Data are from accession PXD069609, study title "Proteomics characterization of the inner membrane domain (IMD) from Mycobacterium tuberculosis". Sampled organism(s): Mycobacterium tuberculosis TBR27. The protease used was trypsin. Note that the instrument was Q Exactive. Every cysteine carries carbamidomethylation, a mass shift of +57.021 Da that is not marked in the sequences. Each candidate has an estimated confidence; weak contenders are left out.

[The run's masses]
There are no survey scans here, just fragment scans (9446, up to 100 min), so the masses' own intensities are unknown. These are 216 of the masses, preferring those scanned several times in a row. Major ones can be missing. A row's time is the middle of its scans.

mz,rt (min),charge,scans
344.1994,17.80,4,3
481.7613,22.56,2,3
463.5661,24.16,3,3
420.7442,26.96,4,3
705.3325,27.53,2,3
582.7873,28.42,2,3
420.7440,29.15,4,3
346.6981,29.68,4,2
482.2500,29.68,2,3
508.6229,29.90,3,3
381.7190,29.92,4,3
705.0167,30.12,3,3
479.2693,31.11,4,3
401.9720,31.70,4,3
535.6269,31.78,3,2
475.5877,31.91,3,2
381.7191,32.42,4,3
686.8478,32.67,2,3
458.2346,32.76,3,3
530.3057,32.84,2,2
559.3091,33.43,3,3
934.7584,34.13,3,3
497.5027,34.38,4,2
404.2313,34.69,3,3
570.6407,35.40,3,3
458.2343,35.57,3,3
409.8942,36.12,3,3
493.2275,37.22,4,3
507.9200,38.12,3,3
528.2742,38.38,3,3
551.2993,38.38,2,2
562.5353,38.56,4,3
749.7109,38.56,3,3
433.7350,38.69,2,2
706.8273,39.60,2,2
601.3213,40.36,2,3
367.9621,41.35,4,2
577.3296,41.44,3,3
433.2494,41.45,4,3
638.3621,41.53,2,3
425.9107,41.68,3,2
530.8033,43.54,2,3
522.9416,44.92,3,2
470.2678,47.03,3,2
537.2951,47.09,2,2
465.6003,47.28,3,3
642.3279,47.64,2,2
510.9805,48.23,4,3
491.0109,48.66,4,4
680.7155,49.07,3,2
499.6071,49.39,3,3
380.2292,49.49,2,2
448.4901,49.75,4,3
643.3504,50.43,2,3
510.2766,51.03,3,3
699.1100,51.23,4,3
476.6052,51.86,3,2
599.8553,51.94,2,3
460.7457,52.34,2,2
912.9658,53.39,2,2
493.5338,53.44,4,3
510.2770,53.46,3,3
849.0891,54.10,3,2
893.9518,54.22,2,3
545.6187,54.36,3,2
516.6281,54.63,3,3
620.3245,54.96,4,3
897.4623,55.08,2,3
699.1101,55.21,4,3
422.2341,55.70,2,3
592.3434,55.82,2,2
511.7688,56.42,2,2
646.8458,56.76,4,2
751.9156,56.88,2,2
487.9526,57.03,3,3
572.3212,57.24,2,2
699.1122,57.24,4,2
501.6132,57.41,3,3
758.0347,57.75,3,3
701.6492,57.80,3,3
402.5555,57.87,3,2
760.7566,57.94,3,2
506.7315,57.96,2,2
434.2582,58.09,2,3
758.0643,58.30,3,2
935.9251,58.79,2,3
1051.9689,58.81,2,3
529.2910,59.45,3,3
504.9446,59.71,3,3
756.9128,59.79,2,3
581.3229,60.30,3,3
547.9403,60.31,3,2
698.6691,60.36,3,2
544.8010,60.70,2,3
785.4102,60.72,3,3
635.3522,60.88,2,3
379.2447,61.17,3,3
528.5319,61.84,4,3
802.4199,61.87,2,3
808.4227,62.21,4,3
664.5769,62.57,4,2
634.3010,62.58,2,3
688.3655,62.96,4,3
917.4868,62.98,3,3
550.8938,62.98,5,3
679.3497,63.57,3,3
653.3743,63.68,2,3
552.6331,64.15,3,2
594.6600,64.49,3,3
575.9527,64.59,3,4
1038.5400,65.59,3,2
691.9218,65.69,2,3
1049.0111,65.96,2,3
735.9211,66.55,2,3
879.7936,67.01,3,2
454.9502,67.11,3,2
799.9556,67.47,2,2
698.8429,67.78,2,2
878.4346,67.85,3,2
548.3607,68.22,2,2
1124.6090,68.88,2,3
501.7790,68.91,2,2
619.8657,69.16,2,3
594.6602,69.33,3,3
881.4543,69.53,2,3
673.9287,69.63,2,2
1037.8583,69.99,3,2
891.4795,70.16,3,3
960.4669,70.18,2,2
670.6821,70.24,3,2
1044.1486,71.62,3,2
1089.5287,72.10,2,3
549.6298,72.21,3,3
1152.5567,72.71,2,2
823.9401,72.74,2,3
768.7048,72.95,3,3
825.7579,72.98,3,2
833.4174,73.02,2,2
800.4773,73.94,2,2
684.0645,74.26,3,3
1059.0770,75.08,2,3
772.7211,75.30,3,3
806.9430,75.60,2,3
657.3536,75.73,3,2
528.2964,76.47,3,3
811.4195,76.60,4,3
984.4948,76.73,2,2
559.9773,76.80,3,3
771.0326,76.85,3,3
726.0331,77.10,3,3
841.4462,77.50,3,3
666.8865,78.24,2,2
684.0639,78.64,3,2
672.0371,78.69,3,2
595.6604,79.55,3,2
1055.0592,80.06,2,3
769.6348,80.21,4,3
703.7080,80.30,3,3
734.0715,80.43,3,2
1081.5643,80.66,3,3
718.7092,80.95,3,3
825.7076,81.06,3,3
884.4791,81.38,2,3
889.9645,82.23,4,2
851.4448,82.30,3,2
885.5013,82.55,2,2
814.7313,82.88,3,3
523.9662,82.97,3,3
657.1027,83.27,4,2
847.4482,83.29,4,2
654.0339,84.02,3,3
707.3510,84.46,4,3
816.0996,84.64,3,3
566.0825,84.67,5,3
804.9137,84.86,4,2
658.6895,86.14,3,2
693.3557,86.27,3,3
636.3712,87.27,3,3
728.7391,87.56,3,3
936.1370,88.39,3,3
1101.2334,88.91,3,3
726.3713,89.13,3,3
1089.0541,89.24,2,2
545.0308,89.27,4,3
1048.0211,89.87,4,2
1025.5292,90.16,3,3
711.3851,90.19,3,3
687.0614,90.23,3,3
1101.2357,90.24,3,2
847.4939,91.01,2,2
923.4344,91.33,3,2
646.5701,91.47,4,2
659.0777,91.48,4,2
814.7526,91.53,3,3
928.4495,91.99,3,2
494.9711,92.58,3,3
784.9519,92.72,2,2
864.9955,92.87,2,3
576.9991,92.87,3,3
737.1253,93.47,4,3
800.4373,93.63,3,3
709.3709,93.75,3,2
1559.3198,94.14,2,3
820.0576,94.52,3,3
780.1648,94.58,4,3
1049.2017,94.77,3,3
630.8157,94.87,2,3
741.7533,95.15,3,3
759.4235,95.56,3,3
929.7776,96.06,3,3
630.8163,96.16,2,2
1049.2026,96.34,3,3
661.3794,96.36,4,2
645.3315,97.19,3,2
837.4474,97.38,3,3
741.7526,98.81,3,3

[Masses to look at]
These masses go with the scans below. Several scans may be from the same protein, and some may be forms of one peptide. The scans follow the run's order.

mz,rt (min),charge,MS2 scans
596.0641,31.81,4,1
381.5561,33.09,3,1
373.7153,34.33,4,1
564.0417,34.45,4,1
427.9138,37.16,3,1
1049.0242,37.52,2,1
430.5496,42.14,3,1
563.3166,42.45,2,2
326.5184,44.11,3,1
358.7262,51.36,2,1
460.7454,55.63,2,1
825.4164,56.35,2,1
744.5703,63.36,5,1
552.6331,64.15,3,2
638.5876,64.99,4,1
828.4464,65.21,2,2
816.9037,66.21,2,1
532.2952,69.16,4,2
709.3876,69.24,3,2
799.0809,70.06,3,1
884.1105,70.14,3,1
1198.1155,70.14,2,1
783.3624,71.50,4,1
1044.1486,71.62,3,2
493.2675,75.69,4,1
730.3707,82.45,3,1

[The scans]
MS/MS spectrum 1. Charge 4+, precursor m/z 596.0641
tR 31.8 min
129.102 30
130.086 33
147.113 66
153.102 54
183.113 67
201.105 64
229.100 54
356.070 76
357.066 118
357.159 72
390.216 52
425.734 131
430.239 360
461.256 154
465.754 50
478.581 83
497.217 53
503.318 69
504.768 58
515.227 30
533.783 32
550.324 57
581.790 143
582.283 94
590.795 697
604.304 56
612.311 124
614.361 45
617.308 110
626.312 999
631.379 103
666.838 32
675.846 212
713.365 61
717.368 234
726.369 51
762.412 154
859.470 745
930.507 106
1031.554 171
Suggested sequence: KRGAHTGAAASGDAVTAPMQGTVVK, probability 99%
Peak assignments: 147.113: y1, 503.318: y5, 631.379: y6, 762.412: y7, 859.470: y8, 430.239: y8^2+, 930.507: y9, 465.754: y9^2+, 1031.554: y10, 550.324: b5, 390.216: b8^2+, 425.734: b9^2+, 461.256: b10^2+, 504.768: b11^2+, 590.795: b13^2+, 626.312: b14^2+, 675.846: b15^2+, 726.369: b16^2+, 129.102: y1-H2O, 130.086: y1-NH3, 581.790: b13-H2O^2+, 582.283: b13-NH3^2+, 617.308: b14-H2O^2+, 666.838: b15-H2O^2+, 717.368: b16-H2O^2+, 201.105: internal-PM-CO, 229.100: internal-PM, 357.159: internal-PMQ, 515.227: internal-PMQGT

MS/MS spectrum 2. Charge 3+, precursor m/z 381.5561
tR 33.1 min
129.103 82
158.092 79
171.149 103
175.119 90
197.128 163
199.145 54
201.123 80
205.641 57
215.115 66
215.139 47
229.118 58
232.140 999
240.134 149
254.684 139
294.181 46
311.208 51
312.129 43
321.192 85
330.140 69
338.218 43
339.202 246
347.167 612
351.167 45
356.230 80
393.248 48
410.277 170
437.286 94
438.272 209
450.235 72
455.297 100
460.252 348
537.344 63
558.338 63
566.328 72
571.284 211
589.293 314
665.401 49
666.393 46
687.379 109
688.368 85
Suggested sequence: QKVVVEIDGR, probability 99%
Peak assignments: 175.119: y1, 232.140: y2, 347.167: y3, 460.252: y4, 589.293: y5, 688.368: y6, 356.230: b3, 455.297: b4, 158.092: y1-NH3, 215.115: y2-NH3, 330.140: y3-NH3, 571.284: y5-H2O, 240.134: b2-NH3, 338.218: b3-H2O, 339.202: b3-NH3, 437.286: b4-H2O, 438.272: b4-NH3, 537.344: b5-NH3, 665.401: b6-H2O, 171.149: internal-VV-CO, 199.145: internal-VV, 201.123: internal-VE-CO, 229.118: internal-VE

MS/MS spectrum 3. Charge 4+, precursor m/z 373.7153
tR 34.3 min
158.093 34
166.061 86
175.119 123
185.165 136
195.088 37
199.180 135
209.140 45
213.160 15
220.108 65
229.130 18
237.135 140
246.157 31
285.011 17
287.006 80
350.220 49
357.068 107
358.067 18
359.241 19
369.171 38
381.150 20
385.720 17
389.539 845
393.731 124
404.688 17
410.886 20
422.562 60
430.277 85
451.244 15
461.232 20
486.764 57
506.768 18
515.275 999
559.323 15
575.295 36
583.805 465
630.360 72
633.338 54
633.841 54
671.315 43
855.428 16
Suggested sequence: LIVHGADRAEALAR, probability 99%
Peak assignments: 175.119: y1, 246.157: y2, 359.241: y3, 430.277: y4, 559.323: y5, 630.360: y6, 393.731: y7^2+, 451.244: y8^2+, 486.764: y9^2+, 515.275: y10^2+, 583.805: y11^2+, 389.539: y11^3+, 633.338: y12^2+, 422.562: y12^3+, 158.093: y1-NH3, 229.130: y2-NH3, 575.295: y11-NH3^2+, 199.180: a2, 185.165: internal-IV-CO, 195.088: internal-HG, 209.140: internal-VH-CO, 213.160: internal-IV, 237.135: internal-VH, 350.220: internal-IVH, 381.150: internal-HGAD, 633.841: y12^2+ 13C

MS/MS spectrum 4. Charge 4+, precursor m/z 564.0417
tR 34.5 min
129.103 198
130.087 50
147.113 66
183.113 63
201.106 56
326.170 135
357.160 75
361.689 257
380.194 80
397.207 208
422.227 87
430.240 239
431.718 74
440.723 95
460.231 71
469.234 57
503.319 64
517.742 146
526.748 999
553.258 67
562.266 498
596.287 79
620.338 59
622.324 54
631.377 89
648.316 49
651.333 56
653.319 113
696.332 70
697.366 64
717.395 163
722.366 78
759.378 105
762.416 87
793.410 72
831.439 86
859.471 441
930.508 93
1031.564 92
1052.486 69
Relative to scan 1, this peptide measures about 128.09 Da lighter. Shared peaks include scan 1's y1, y5, y6, y7, y8, y8^2+, y9 and y10. Shifted by that mass, divided by the ion's charge: scan 1's b5 to 422.227 (b4 here), b8^2+ to 326.170 (b7^2+ here), b9^2+ to 361.689 (b8^2+ here), b10^2+ to 397.207 (b9^2+ here), b11^2+ to 440.723 (b10^2+ here).
Suggested sequence: RGAHTGAAASGDAVTAPMQGTVVK, probability 99%
Peak assignments: 147.113: y1, 503.319: y5, 631.377: y6, 762.416: y7, 859.471: y8, 430.240: y8^2+, 930.508: y9, 1031.564: y10, 422.227: b4, 651.333: b7, 326.170: b7^2+, 722.366: b8, 361.689: b8^2+, 793.410: b9, 397.207: b9^2+, 440.723: b10^2+, 469.234: b11^2+, 1052.486: b12, 526.748: b12^2+, 562.266: b13^2+, 129.103: y1-H2O, 130.087: y1-NH3, 431.718: b10-H2O^2+, 460.231: b11-H2O^2+, 517.742: b12-H2O^2+, 553.258: b13-H2O^2+, 653.319: b15-H2O^2+, 357.160: internal-PMQ

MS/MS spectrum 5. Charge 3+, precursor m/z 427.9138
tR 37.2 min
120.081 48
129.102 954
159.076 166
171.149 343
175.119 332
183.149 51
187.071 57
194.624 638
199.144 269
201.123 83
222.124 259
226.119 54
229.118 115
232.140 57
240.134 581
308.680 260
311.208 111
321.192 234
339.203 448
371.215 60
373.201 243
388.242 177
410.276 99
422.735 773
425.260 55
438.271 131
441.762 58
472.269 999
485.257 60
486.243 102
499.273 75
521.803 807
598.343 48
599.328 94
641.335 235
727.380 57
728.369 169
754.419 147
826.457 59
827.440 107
Suggested sequence: (pyro)-QKVVVEIDGRR, probability 99%
Peak assignments: 175.119: y1, 388.242: y3, 194.624: y3^2+, 308.680: y5^2+, 373.201: y6^2+, 422.735: y7^2+, 472.269: y8^2+, 521.803: y9^2+, 240.134: b2, 339.203: b3, 438.271: b4, 371.215: y3-NH3, 485.257: y4-H2O, 486.243: y4-NH3, 598.343: y5-H2O, 599.328: y5-NH3, 727.380: y6-H2O, 728.369: y6-NH3, 826.457: y7-H2O, 827.440: y7-NH3, 222.124: b2-H2O, 321.192: b3-H2O, 311.208: a3, 410.276: a4, 171.149: internal-VV-CO, 199.144: internal-VV, 201.123: internal-VE-CO, 229.118: internal-VE

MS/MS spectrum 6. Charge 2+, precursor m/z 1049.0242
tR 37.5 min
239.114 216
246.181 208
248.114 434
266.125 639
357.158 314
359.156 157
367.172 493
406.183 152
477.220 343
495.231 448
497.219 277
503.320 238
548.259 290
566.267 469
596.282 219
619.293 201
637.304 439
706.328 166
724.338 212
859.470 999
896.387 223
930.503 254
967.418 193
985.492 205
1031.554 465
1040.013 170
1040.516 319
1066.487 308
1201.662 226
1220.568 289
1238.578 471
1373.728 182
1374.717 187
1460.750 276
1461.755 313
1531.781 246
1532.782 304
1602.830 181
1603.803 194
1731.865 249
Relative to scan 4, the neutral mass is about 156.10 Da lighter. The peaks in common include that scan's y5, y8, y9 and y10. Shifted by that mass: scan 4's b4 to 266.125 (b3 here), b7 to 495.231 (b6 here), b8 to 566.267 (b7 here), b9 to 637.304 (b8 here), b12 to 896.387 (b11 here).
Suggested sequence: GAHTGAAASGDAVTAPMQGTVVK, probability 99%
Peak assignments: 246.181: y2, 503.320: y5, 859.470: y8, 930.503: y9, 1031.554: y10, 1201.662: y12, 1460.750: y15, 1531.781: y16, 1602.830: y17, 266.125: b3, 367.172: b4, 495.231: b6, 566.267: b7, 637.304: b8, 724.338: b9, 896.387: b11, 967.418: b12, 1066.487: b13, 1238.578: b15, 248.114: b3-H2O, 406.183: b5-H2O, 477.220: b6-H2O, 548.259: b7-H2O, 619.293: b8-H2O, 706.328: b9-H2O, 1220.568: b15-H2O, 1040.013: precursor-H2O^2+, 1040.516: precursor-NH3^2+, 239.114: internal-HT, 357.158: internal-PMQ, 1461.755: y15 13C, 1532.782: y16 13C

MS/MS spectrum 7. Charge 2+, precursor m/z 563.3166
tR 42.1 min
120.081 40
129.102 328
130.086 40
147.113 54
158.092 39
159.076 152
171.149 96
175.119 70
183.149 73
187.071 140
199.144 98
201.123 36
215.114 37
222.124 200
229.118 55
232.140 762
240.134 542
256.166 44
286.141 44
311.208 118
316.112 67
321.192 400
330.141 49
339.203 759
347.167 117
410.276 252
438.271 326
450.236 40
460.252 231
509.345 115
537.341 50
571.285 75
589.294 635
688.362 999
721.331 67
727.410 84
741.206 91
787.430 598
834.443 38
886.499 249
Against scan 2, this peptide measures about 17.03 Da lighter. Shared peaks include scan 2's y1, y2, y3, y4, y5 and y6. Moved by the same mass: scan 2's b3 to 339.203, b4 to 438.271.
Suggested sequence: (pyro)-QKVVVEIDGR, probability 99%
Peak assignments: 175.119: y1, 232.140: y2, 347.167: y3, 460.252: y4, 589.294: y5, 688.362: y6, 787.430: y7, 886.499: y8, 240.134: b2, 339.203: b3, 438.271: b4, 537.341: b5, 158.092: y1-NH3, 215.114: y2-NH3, 330.141: y3-NH3, 571.285: y5-H2O, 222.124: b2-H2O, 321.192: b3-H2O, 311.208: a3, 410.276: a4, 509.345: a5, 171.149: internal-VV-CO, 199.144: internal-VV, 201.123: internal-VE-CO, 229.118: internal-VE, 286.141: internal-IDG

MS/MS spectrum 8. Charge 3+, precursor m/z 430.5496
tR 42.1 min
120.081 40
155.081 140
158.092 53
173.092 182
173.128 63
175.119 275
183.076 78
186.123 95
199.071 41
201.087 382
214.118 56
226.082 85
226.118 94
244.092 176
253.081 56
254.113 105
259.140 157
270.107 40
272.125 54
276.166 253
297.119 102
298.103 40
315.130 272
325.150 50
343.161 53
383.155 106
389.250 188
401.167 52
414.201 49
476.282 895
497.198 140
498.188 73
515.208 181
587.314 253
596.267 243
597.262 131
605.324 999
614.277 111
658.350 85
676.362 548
Suggested sequence: EAAENVAESLTR, probability 99%
Peak assignments: 175.119: y1, 276.166: y2, 389.250: y3, 476.282: y4, 605.324: y5, 676.362: y6, 201.087: b2, 272.125: b3, 401.167: b4, 515.208: b5, 614.277: b6, 158.092: y1-NH3, 259.140: y2-NH3, 186.123: y3-H2O^2+, 587.314: y5-H2O, 658.350: y6-H2O, 183.076: b2-H2O, 254.113: b3-H2O, 383.155: b4-H2O, 497.198: b5-H2O, 596.267: b6-H2O, 173.092: a2, 214.118: internal-NV, 226.082: internal-EN-H2O, 244.092: internal-EN, 297.119: internal-AEN-H2O, 315.130: internal-AEN, 325.150: internal-ENV-H2O, 343.161: internal-ENV, 414.201: internal-AENV, 597.262: b6-H2O 13C

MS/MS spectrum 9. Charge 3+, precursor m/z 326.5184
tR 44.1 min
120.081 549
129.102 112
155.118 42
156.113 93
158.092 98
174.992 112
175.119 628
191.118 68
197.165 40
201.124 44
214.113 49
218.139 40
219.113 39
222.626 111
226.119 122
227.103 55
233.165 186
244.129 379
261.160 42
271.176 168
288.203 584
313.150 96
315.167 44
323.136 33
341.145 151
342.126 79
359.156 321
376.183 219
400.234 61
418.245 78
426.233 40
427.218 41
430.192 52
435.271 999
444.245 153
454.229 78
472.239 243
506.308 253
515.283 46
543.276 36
Suggested sequence: KDDIAFLR, probability 99%
Peak assignments: 175.119: y1, 288.203: y2, 435.271: y3, 218.139: y3^2+, 506.308: y4, 244.129: b2, 359.156: b3, 472.239: b4, 543.276: b5, 158.092: y1-NH3, 271.176: y2-NH3, 418.245: y3-NH3, 226.119: b2-H2O, 227.103: b2-NH3, 341.145: b3-H2O, 342.126: b3-NH3, 454.229: b4-H2O, 444.245: a4, 515.283: a5, 191.118: internal-AF-CO, 219.113: internal-AF, 233.165: internal-FL-CO, 261.160: internal-FL, 120.081: imm F

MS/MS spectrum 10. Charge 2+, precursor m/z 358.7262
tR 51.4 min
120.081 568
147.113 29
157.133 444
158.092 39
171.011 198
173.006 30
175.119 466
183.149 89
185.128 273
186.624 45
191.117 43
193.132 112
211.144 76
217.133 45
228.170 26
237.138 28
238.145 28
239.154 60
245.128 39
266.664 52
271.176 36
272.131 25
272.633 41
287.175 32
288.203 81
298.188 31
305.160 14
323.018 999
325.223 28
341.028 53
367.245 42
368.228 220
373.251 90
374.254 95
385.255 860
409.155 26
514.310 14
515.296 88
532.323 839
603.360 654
Suggested sequence: IAATGKR, probability 45%; or another sequence or form, probability 55%
Peak assignments: 175.119: y1, 532.323: y5, 266.664: y5^2+, 603.360: y6, 185.128: b2, 158.092: y1-NH3, 514.310: y5-H2O, 515.296: y5-NH3, 157.133: a2, 228.170: a3, 287.175: internal-TGK

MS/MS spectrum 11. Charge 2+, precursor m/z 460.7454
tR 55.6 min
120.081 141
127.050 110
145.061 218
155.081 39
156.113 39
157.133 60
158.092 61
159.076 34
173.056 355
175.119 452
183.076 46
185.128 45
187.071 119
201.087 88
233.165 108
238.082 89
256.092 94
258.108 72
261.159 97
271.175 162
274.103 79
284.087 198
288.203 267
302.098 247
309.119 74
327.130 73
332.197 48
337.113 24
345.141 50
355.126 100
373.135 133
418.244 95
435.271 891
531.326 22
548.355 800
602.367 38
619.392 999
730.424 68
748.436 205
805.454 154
Suggested sequence: DGEALFLR, probability 99%
Peak assignments: 175.119: y1, 288.203: y2, 435.271: y3, 548.355: y4, 619.392: y5, 748.436: y6, 805.454: y7, 173.056: b2, 302.098: b3, 373.135: b4, 158.092: y1-NH3, 271.175: y2-NH3, 418.244: y3-NH3, 531.326: y4-NH3, 602.367: y5-NH3, 730.424: y6-H2O, 284.087: b3-H2O, 355.126: b4-H2O, 145.061: a2, 274.103: a3, 345.141: a4, 157.133: internal-AL-CO, 159.076: internal-GE-CO, 183.076: internal-EA-H2O, 185.128: internal-AL, 187.071: internal-GE, 201.087: internal-EA, 233.165: internal-LF-CO, 258.108: internal-GEA, 261.159: internal-LF, 332.197: internal-ALF, 120.081: imm F

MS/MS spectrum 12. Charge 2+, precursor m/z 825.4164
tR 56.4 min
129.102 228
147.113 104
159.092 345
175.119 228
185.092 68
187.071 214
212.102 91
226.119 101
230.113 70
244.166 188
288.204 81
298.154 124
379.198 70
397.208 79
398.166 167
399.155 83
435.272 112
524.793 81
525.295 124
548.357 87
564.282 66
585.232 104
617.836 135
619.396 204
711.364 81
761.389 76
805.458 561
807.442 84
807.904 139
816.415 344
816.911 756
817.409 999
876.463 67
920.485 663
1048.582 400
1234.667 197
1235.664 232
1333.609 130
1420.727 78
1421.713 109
Compared with scan 11, the neutral mass is about 729.34 Da heavier. The peaks in common include scan 11's y1, y2, y3, y4, y5 and y7.
Suggested sequence: QTGEWKDGEALFLR, probability 99%
Peak assignments: 175.119: y1, 288.204: y2, 435.272: y3, 548.357: y4, 619.396: y5, 805.458: y7, 920.485: y8, 1048.582: y9, 524.793: y9^2+, 1234.667: y10, 617.836: y10^2+, 1420.727: y12, 761.389: y13^2+, 230.113: b2, 212.102: b2-H2O, 398.166: b4-H2O, 399.155: b4-NH3, 585.232: b5-NH3, 816.415: precursor-H2O^2+, 816.911: precursor-NH3^2+, 187.071: internal-GE, 159.092: imm W, 817.409: precursor-NH3^2+ 13C, 1235.664: y10 13C, 1421.713: y12 13C

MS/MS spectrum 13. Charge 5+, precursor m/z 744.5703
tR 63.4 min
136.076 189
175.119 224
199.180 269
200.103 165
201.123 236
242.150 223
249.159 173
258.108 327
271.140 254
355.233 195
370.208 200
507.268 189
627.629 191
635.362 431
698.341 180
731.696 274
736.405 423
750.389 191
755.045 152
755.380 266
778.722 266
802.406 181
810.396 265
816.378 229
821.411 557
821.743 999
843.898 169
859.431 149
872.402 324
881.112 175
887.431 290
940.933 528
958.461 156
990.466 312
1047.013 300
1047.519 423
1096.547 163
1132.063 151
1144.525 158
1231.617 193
Suggested sequence: ILQETCAAAADIGAAAVIVHGGHVADDNDIDKGFQR, probability 99%
Peak assignments: 175.119: y1, 507.268: y4, 635.362: y5, 750.389: y6, 843.898: y15^2+, 872.402: y16^2+, 940.933: y17^2+, 627.629: y17^3+, 990.466: y18^2+, 1047.013: y19^2+, 698.341: y19^3+, 1096.547: y20^2+, 1132.063: y21^2+, 755.045: y21^3+, 778.722: y22^3+, 802.406: y23^3+, 1231.617: y24^2+, 821.411: y24^3+, 355.233: b3, 816.378: b7, 887.431: b8, 958.461: b9, 1144.525: b11, 199.180: a2, 859.431: a8, 200.103: internal-GAA, 242.150: internal-LQ, 258.108: internal-QE, 271.140: internal-GAAA, 755.380: y21^3+ 13C, 821.743: y24^3+ 13C, 1047.519: y19^2+ 13C

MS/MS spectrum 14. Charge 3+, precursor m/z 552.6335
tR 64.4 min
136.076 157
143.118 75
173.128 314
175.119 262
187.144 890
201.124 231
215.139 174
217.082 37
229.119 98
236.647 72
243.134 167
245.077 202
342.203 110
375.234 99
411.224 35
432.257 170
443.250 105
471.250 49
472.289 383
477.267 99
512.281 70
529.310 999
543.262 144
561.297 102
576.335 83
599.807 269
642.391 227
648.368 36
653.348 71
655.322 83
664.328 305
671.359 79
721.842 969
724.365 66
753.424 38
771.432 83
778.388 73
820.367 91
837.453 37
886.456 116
Suggested sequence: TVIEVEVDEIGPSLR, probability 99%
Peak assignments: 175.119: y1, 375.234: y3, 472.289: y4, 236.647: y4^2+, 529.310: y5, 642.391: y6, 771.432: y7, 886.456: y8, 201.124: b2, 443.250: b4, 671.359: b6, 512.281: y5-NH3, 753.424: y7-H2O, 653.348: b6-H2O, 173.128: a2, 215.139: internal-IE-CO, 217.082: internal-DE-CO, 229.119: internal-EV, 243.134: internal-IE, 245.077: internal-DE, 342.203: internal-VIE, 471.250: internal-IEVE

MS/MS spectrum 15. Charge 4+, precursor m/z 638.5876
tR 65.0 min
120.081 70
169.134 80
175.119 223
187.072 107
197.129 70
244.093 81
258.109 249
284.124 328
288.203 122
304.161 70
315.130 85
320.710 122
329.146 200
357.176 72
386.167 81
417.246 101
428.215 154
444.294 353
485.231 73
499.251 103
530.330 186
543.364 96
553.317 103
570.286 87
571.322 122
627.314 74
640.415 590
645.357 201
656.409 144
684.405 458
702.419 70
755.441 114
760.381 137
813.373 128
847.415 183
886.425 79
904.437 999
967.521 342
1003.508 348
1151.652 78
Suggested sequence: RVEVSLPADLALSNGGGCDPVGVIR, probability 90%
Peak assignments: 175.119: y1, 288.203: y2, 444.294: y4, 543.364: y5, 640.415: y6, 320.710: y6^2+, 755.441: y7, 571.322: b5, 684.405: b6, 967.521: b9, 1151.652: b11, 120.081: b2-NH3^2+, 553.317: b5-H2O, 656.409: a6, 284.124: internal-PAD
Further peaks fit a co-eluting peptide: ADAAVAAGADVVGSDDLIER [z=3] - 187.072: b2, 258.109: b3, 304.161: y2, 329.146: b4, 417.246: y3, 428.215: b5, 499.251: b6, 530.330: y4, 570.286: b7, 627.314: b8, 645.357: y5, 760.381: y6, 813.373: b10, 847.415: y7, 904.437: y8, 1003.508: y9

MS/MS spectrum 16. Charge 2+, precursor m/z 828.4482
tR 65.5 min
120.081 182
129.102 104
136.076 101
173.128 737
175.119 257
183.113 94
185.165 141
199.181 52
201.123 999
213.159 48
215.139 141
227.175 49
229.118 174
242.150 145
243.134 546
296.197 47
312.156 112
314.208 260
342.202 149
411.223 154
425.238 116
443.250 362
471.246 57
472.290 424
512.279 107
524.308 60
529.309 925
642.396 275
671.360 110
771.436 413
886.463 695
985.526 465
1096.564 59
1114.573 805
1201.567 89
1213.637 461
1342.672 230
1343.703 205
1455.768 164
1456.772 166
The same neutral mass as scan 14, in a different charge state. Shared peaks include scan 14's b4, b6, y1, y4, y5, y6, y7 and y8.
Suggested sequence: TVIEVEVDEIGPSLR, probability 99%
Peak assignments: 175.119: y1, 472.290: y4, 529.309: y5, 642.396: y6, 771.436: y7, 886.463: y8, 985.526: y9, 1114.573: y10, 1213.637: y11, 1342.672: y12, 1455.768: y13, 201.123: b2, 314.208: b3, 443.250: b4, 671.360: b6, 512.279: y5-NH3, 1096.564: y10-H2O, 183.113: b2-H2O, 296.197: b3-H2O, 425.238: b4-H2O, 524.308: b5-H2O, 173.128: a2, 185.165: internal-VI-CO, 213.159: internal-VI, 215.139: internal-IE-CO, 229.118: internal-EV, 243.134: internal-IE, 342.202: internal-VIE, 471.246: internal-IEVE, 1456.772: y13 13C

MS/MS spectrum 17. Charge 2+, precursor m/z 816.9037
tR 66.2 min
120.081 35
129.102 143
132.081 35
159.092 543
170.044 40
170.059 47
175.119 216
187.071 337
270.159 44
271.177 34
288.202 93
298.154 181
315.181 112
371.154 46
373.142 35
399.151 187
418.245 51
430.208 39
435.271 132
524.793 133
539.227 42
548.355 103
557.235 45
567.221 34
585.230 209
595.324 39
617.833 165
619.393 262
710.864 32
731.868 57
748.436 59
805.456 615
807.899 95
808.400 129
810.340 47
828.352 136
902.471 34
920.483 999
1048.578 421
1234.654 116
Against scan 12, the neutral mass is about 17.03 Da lighter. Shared peaks include that scan's y4, y5, y7, y8, y9, y9^2+, y10 and y10^2+.
Suggested sequence: (pyro)-QTGEWKDGEALFLR, probability 99%
Peak assignments: 175.119: y1, 288.202: y2, 435.271: y3, 548.355: y4, 619.393: y5, 748.436: y6, 805.456: y7, 920.483: y8, 1048.578: y9, 524.793: y9^2+, 1234.654: y10, 617.833: y10^2+, 710.864: y12^2+, 399.151: b4, 585.230: b5, 828.352: b7, 271.177: y2-NH3, 418.245: y3-NH3, 902.471: y8-H2O, 567.221: b5-H2O, 810.340: b7-H2O, 371.154: a4, 557.235: a5, 807.899: precursor-H2O^2+, 187.071: internal-GE, 315.181: internal-WK, 430.208: internal-WKD, 120.081: imm F, 159.092: imm W, 808.400: precursor-H2O^2+ 13C

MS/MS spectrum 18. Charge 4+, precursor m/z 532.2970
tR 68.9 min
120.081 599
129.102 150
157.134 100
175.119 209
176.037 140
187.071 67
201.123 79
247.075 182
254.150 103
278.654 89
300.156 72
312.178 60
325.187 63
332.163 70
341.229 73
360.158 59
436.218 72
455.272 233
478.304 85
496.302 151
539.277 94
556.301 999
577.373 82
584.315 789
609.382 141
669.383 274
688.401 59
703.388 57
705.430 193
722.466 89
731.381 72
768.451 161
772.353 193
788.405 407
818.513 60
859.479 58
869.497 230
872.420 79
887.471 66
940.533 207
Suggested sequence: RALNEFGVEGLATVIPFHR, probability 90%
Peak assignments: 175.119: y1, 312.178: y2, 556.301: y4, 278.654: y4^2+, 669.383: y5, 768.451: y6, 869.497: y7, 940.533: y8, 341.229: b3, 455.272: b4, 584.315: b5, 731.381: b6, 788.405: b7, 887.471: b8, 539.277: y4-NH3, 703.388: a6, 859.479: a8, 187.071: internal-EG, 201.123: internal-TV, 300.156: internal-EGL, 120.081: imm F

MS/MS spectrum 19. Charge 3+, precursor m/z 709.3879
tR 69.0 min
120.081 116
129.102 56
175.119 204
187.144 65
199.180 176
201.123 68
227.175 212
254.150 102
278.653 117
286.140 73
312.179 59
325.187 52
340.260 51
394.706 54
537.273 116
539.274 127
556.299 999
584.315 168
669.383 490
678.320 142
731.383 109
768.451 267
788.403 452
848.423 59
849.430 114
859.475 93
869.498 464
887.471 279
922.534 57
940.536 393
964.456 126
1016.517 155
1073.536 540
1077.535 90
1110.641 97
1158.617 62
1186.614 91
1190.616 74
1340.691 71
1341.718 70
The same neutral mass as scan 18, at another charge and at about the same time. Shared peaks include that scan's y1, y2, y4, y4^2+, y5, y6, y7 and y8.
Suggested sequence: RALNEFGVEGLATVIPFHR, probability 99%
Peak assignments: 175.119: y1, 312.179: y2, 556.299: y4, 278.653: y4^2+, 669.383: y5, 768.451: y6, 869.498: y7, 940.536: y8, 1110.641: y10, 584.315: b5, 731.383: b6, 788.403: b7, 394.706: b7^2+, 887.471: b8, 1016.517: b9, 1073.536: b10, 537.273: b10^2+, 1186.614: b11, 539.274: y4-NH3, 922.534: y8-H2O, 1340.691: b13-H2O, 859.475: a8, 1158.617: a11, 201.123: internal-TV, 286.140: internal-GVE, 120.081: imm F

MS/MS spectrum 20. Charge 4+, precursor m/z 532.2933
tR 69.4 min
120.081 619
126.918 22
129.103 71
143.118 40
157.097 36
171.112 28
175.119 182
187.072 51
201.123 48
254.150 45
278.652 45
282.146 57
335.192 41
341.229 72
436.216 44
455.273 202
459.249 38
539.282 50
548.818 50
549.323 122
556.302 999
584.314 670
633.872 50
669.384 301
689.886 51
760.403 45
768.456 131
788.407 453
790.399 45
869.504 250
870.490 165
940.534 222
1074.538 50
The same neutral mass as scan 19, at another charge and at about the same time. Recurring here: scan 19's b7, y1, y4, y4^2+, y5, y6, y7 and y8.
Suggested sequence: RALNEFGVEGLATVIPFHR, probability 99%
Peak assignments: 175.119: y1, 459.249: y3, 556.302: y4, 278.652: y4^2+, 669.384: y5, 335.192: y5^2+, 768.456: y6, 869.504: y7, 940.534: y8, 341.229: b3, 455.273: b4, 584.314: b5, 788.407: b7, 539.282: y4-NH3, 689.886: y13-NH3^2+, 760.403: a7, 129.103: internal-GV-CO, 143.118: internal-GL-CO, 157.097: internal-GV, 171.112: internal-GL, 187.072: internal-EG, 201.123: internal-TV, 120.081: imm F

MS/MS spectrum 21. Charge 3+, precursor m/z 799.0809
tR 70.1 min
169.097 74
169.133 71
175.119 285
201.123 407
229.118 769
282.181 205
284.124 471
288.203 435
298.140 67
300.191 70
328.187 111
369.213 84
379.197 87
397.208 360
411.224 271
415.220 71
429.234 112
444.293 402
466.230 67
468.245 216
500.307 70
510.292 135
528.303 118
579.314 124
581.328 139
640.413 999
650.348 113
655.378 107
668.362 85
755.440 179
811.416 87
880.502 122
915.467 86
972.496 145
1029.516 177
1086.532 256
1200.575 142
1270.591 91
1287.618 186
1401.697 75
Against scan 15, the neutral mass is about 156.10 Da lighter. Shared peaks include that scan's y1, y2, y4, y6 and y7. Shifted by that mass: that scan's b5 to 415.220 (b4 here), b6 to 528.303 (b5 here), b9 to 811.416 (b8 here).
Suggested sequence: VEVSLPADLALSNGGGCDPVGVIR, probability 99%
Peak assignments: 175.119: y1, 288.203: y2, 444.293: y4, 640.413: y6, 755.440: y7, 915.467: y8, 972.496: y9, 1029.516: y10, 1086.532: y11, 1200.575: y12, 1287.618: y13, 229.118: b2, 328.187: b3, 415.220: b4, 528.303: b5, 811.416: b8, 369.213: y7-H2O^2+, 1270.591: y13-NH3, 397.208: b4-H2O, 510.292: b5-H2O, 201.123: a2, 300.191: a3, 500.307: a5, 169.097: internal-PA, 282.181: internal-LPA, 284.124: internal-PAD, 429.234: internal-EVSL, 468.245: internal-PADLA, 581.328: internal-PADLAL

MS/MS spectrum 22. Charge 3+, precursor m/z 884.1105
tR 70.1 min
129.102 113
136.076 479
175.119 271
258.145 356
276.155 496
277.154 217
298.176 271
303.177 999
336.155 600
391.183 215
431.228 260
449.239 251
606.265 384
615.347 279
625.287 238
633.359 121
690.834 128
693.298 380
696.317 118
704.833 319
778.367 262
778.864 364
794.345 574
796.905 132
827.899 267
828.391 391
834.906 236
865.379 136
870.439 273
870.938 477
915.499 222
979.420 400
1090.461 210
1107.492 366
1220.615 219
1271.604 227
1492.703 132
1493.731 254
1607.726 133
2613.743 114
Suggested sequence: TAYLLAPSIISGDQIQNATSGMDQR, probability 99%
Peak assignments: 175.119: y1, 303.177: y2, 606.265: y5, 693.298: y6, 794.345: y7, 865.379: y8, 979.420: y9, 1107.492: y10, 336.155: b3, 449.239: b4, 633.359: b6, 1090.461: y10-NH3, 431.228: b4-H2O, 615.347: b6-H2O, 258.145: internal-ISG, 277.154: internal-YL, 298.176: internal-PSI, 136.076: imm Y

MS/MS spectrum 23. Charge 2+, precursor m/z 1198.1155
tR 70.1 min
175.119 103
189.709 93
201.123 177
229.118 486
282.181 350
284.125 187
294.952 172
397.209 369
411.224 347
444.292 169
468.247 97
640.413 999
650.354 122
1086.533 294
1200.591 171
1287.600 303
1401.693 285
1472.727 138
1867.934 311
The same neutral mass as scan 21, at another charge and at about the same time. Recurring here: scan 21's b2, y1, y4, y6, y11 and y13.
Suggested sequence: VEVSLPADLALSNGGGCDPVGVIR, probability 90%
Peak assignments: 175.119: y1, 444.292: y4, 640.413: y6, 1086.533: y11, 1287.600: y13, 1867.934: y19, 229.118: b2, 397.209: b4-H2O, 201.123: a2, 282.181: internal-LPA, 284.125: internal-PAD, 468.247: internal-PADLA

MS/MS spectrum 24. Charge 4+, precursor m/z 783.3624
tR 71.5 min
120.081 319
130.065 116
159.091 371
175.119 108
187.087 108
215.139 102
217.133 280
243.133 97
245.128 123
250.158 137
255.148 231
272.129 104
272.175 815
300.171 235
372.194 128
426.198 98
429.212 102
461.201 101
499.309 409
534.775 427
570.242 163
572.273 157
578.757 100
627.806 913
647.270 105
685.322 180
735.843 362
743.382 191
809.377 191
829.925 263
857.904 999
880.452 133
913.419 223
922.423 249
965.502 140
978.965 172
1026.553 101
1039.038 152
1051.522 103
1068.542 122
Suggested sequence: WIETEWNNTIEPFTDGEPLDEDARPR, probability 99%
Peak assignments: 175.119: y1, 272.175: y2, 499.309: y4, 250.158: y4^2+, 743.382: y6, 372.194: y6^2+, 1068.542: y9, 534.775: y9^2+, 627.806: y11^2+, 685.322: y12^2+, 735.843: y13^2+, 809.377: y14^2+, 857.904: y15^2+, 572.273: y15^3+, 922.423: y16^2+, 978.965: y17^2+, 300.171: b2, 429.212: b3, 1051.522: y9-NH3, 913.419: y16-H2O^2+, 215.139: internal-TI, 217.133: internal-PF-CO, 243.133: internal-IE, 245.128: internal-PF, 461.201: internal-PFTD, 570.242: internal-PLDED, 647.270: internal-PFTDGE, 120.081: imm F, 159.091: imm W

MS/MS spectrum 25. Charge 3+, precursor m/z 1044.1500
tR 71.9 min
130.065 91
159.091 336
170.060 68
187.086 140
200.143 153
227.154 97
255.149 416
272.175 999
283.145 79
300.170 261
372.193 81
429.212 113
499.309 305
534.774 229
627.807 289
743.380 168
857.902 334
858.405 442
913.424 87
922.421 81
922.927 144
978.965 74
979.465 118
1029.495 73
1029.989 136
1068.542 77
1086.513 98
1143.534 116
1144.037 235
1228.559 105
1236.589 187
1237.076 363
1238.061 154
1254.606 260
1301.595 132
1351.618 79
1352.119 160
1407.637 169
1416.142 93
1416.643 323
The same neutral mass as scan 24, at another charge and at about the same time. Shared peaks include that scan's y6, y6^2+, y9, y9^2+, y11^2+, y15^2+, y16^2+ and y17^2+.
Suggested sequence: WIETEWNNTIEPFTDGEPLDEDARPR, probability 99%
Peak assignments: 272.175: y2, 499.309: y4, 743.380: y6, 372.193: y6^2+, 858.405: y7, 1068.542: y9, 534.774: y9^2+, 1254.606: y11, 627.807: y11^2+, 857.902: y15^2+, 922.421: y16^2+, 978.965: y17^2+, 1029.495: y18^2+, 1086.513: y19^2+, 1143.534: y20^2+, 1351.618: y23^2+, 1416.142: y24^2+, 300.170: b2, 429.212: b3, 1416.643: b11, 913.424: y16-H2O^2+, 1407.637: y24-NH3^2+, 159.091: imm W, 922.927: y16^2+ 13C, 979.465: y17^2+ 13C, 1029.989: y18^2+ 13C, 1144.037: y20^2+ 13C, 1352.119: y23^2+ 13C

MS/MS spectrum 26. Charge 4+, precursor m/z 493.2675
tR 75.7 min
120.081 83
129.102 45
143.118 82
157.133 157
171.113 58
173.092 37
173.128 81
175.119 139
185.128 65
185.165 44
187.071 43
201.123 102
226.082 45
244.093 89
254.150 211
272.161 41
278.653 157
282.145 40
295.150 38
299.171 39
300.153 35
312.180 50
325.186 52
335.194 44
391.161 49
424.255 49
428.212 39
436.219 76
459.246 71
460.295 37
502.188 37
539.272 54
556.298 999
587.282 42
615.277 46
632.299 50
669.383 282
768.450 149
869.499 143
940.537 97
Against scan 19, the neutral mass is about 156.10 Da lighter. Recurring here: that scan's y1, y2, y4, y4^2+, y5, y6, y7 and y8. Moved by the same mass: that scan's b5 to 428.212 (b4 here), b7 to 632.299 (b6 here).
Suggested sequence: ALNEFGVEGLATVIPFHR, probability 99%
Peak assignments: 175.119: y1, 312.180: y2, 459.246: y3, 556.298: y4, 278.653: y4^2+, 669.383: y5, 335.194: y5^2+, 768.450: y6, 869.499: y7, 940.537: y8, 185.128: b2, 299.171: b3, 428.212: b4, 632.299: b6, 295.150: y2-NH3, 539.272: y4-NH3, 282.145: b3-NH3, 615.277: b6-NH3, 157.133: a2, 143.118: internal-GL-CO, 171.113: internal-GL, 173.092: internal-AT, 173.128: internal-TV-CO, 187.071: internal-EG, 201.123: internal-TV, 226.082: internal-NE-H2O, 244.093: internal-NE, 254.150: internal-ATV-H2O, 272.161: internal-ATV, 300.153: internal-EGL, 391.161: internal-NEF, 120.081: imm F

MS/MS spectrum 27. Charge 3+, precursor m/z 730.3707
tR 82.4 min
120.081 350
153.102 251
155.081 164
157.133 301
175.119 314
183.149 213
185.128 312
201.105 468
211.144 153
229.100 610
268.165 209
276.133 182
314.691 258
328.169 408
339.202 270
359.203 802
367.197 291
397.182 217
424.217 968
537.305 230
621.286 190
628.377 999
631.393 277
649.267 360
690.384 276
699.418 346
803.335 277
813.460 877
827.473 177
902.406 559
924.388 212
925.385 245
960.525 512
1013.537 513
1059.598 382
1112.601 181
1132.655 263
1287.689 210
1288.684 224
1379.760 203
Suggested sequence: DHPNNAPGVPMVFPLWLER, probability 90%
Peak assignments: 175.119: y1, 813.460: y6, 960.525: y7, 1059.598: y8, 1287.689: y10, 649.267: b6, 803.335: b8, 902.406: b9, 328.169: internal-VPM, 397.182: internal-PNNA, 120.081: imm F, 1288.684: y10 13C

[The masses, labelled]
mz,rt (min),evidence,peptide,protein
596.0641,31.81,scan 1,KRGAHTGAAASGDAVTAPMQGTVVK,accA3
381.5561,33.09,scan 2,QKVVVEIDGR,accA3
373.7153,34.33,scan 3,LIVHGADRAEALAR,accA3
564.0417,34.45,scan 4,RGAHTGAAASGDAVTAPMQGTVVK,accA3
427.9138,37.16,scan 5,(pyro)-QKVVVEIDGRR,accA3
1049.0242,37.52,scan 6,GAHTGAAASGDAVTAPMQGTVVK,accA3
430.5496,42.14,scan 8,EAAENVAESLTR,ssb
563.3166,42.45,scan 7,(pyro)-QKVVVEIDGR,accA3
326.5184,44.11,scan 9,KDDIAFLR,end
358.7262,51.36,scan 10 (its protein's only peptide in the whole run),IAATGKR (only a guess),"Transposase (A0A045HX11), if the peptide is right (rests on one peptide)"
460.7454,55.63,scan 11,DGEALFLR,ssb
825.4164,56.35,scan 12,QTGEWKDGEALFLR,ssb
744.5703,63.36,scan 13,ILQETCAAAADIGAAAVIVHGGHVADDNDIDKGFQR,end
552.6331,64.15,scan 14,TVIEVEVDEIGPSLR,ssb
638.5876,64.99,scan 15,RVEVSLPADLALSNGGGCDPVGVIR,accA3
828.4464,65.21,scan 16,TVIEVEVDEIGPSLR,ssb
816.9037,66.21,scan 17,(pyro)-QTGEWKDGEALFLR,ssb
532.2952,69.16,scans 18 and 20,RALNEFGVEGLATVIPFHR,accA3
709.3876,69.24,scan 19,RALNEFGVEGLATVIPFHR,accA3
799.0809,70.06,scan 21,VEVSLPADLALSNGGGCDPVGVIR,accA3
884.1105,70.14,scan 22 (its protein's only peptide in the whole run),TAYLLAPSIISGDQIQNATSGMDQR,secD (rests on one peptide)
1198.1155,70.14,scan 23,VEVSLPADLALSNGGGCDPVGVIR,accA3
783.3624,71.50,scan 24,WIETEWNNTIEPFTDGEPLDEDARPR,accA3
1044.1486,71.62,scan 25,WIETEWNNTIEPFTDGEPLDEDARPR,accA3
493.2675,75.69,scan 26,ALNEFGVEGLATVIPFHR,accA3
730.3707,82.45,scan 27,DHPNNAPGVPMVFPLWLER,Deazaflavin-dependent nitroreductase (A0A045KKS2)

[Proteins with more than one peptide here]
- Scans 1, 2, 3, 4, 5, 6, 7, 15, 18, 19, 20, 21, 23, 24, 25 and 26: 11 peptides of Biotin-dependent acyl-coenzyme A carboxylase alpha3 subunit (accA3, P96890). These scans cover residues 398-411, 414-432, 453-513 and 520-544 of its 600 residues.
- Scans 8, 11, 12, 14, 16 and 17: 4 peptides of Single-stranded DNA-binding protein (ssb, P9WGD5). These scans cover residues 43-56, 62-73 and 97-111 of its 164 residues.
- Scans 9 and 13: 2 peptides of Probable endonuclease 4 (end, P9WQ13). These scans cover residues 77-112 and 240-247 of its 252 residues.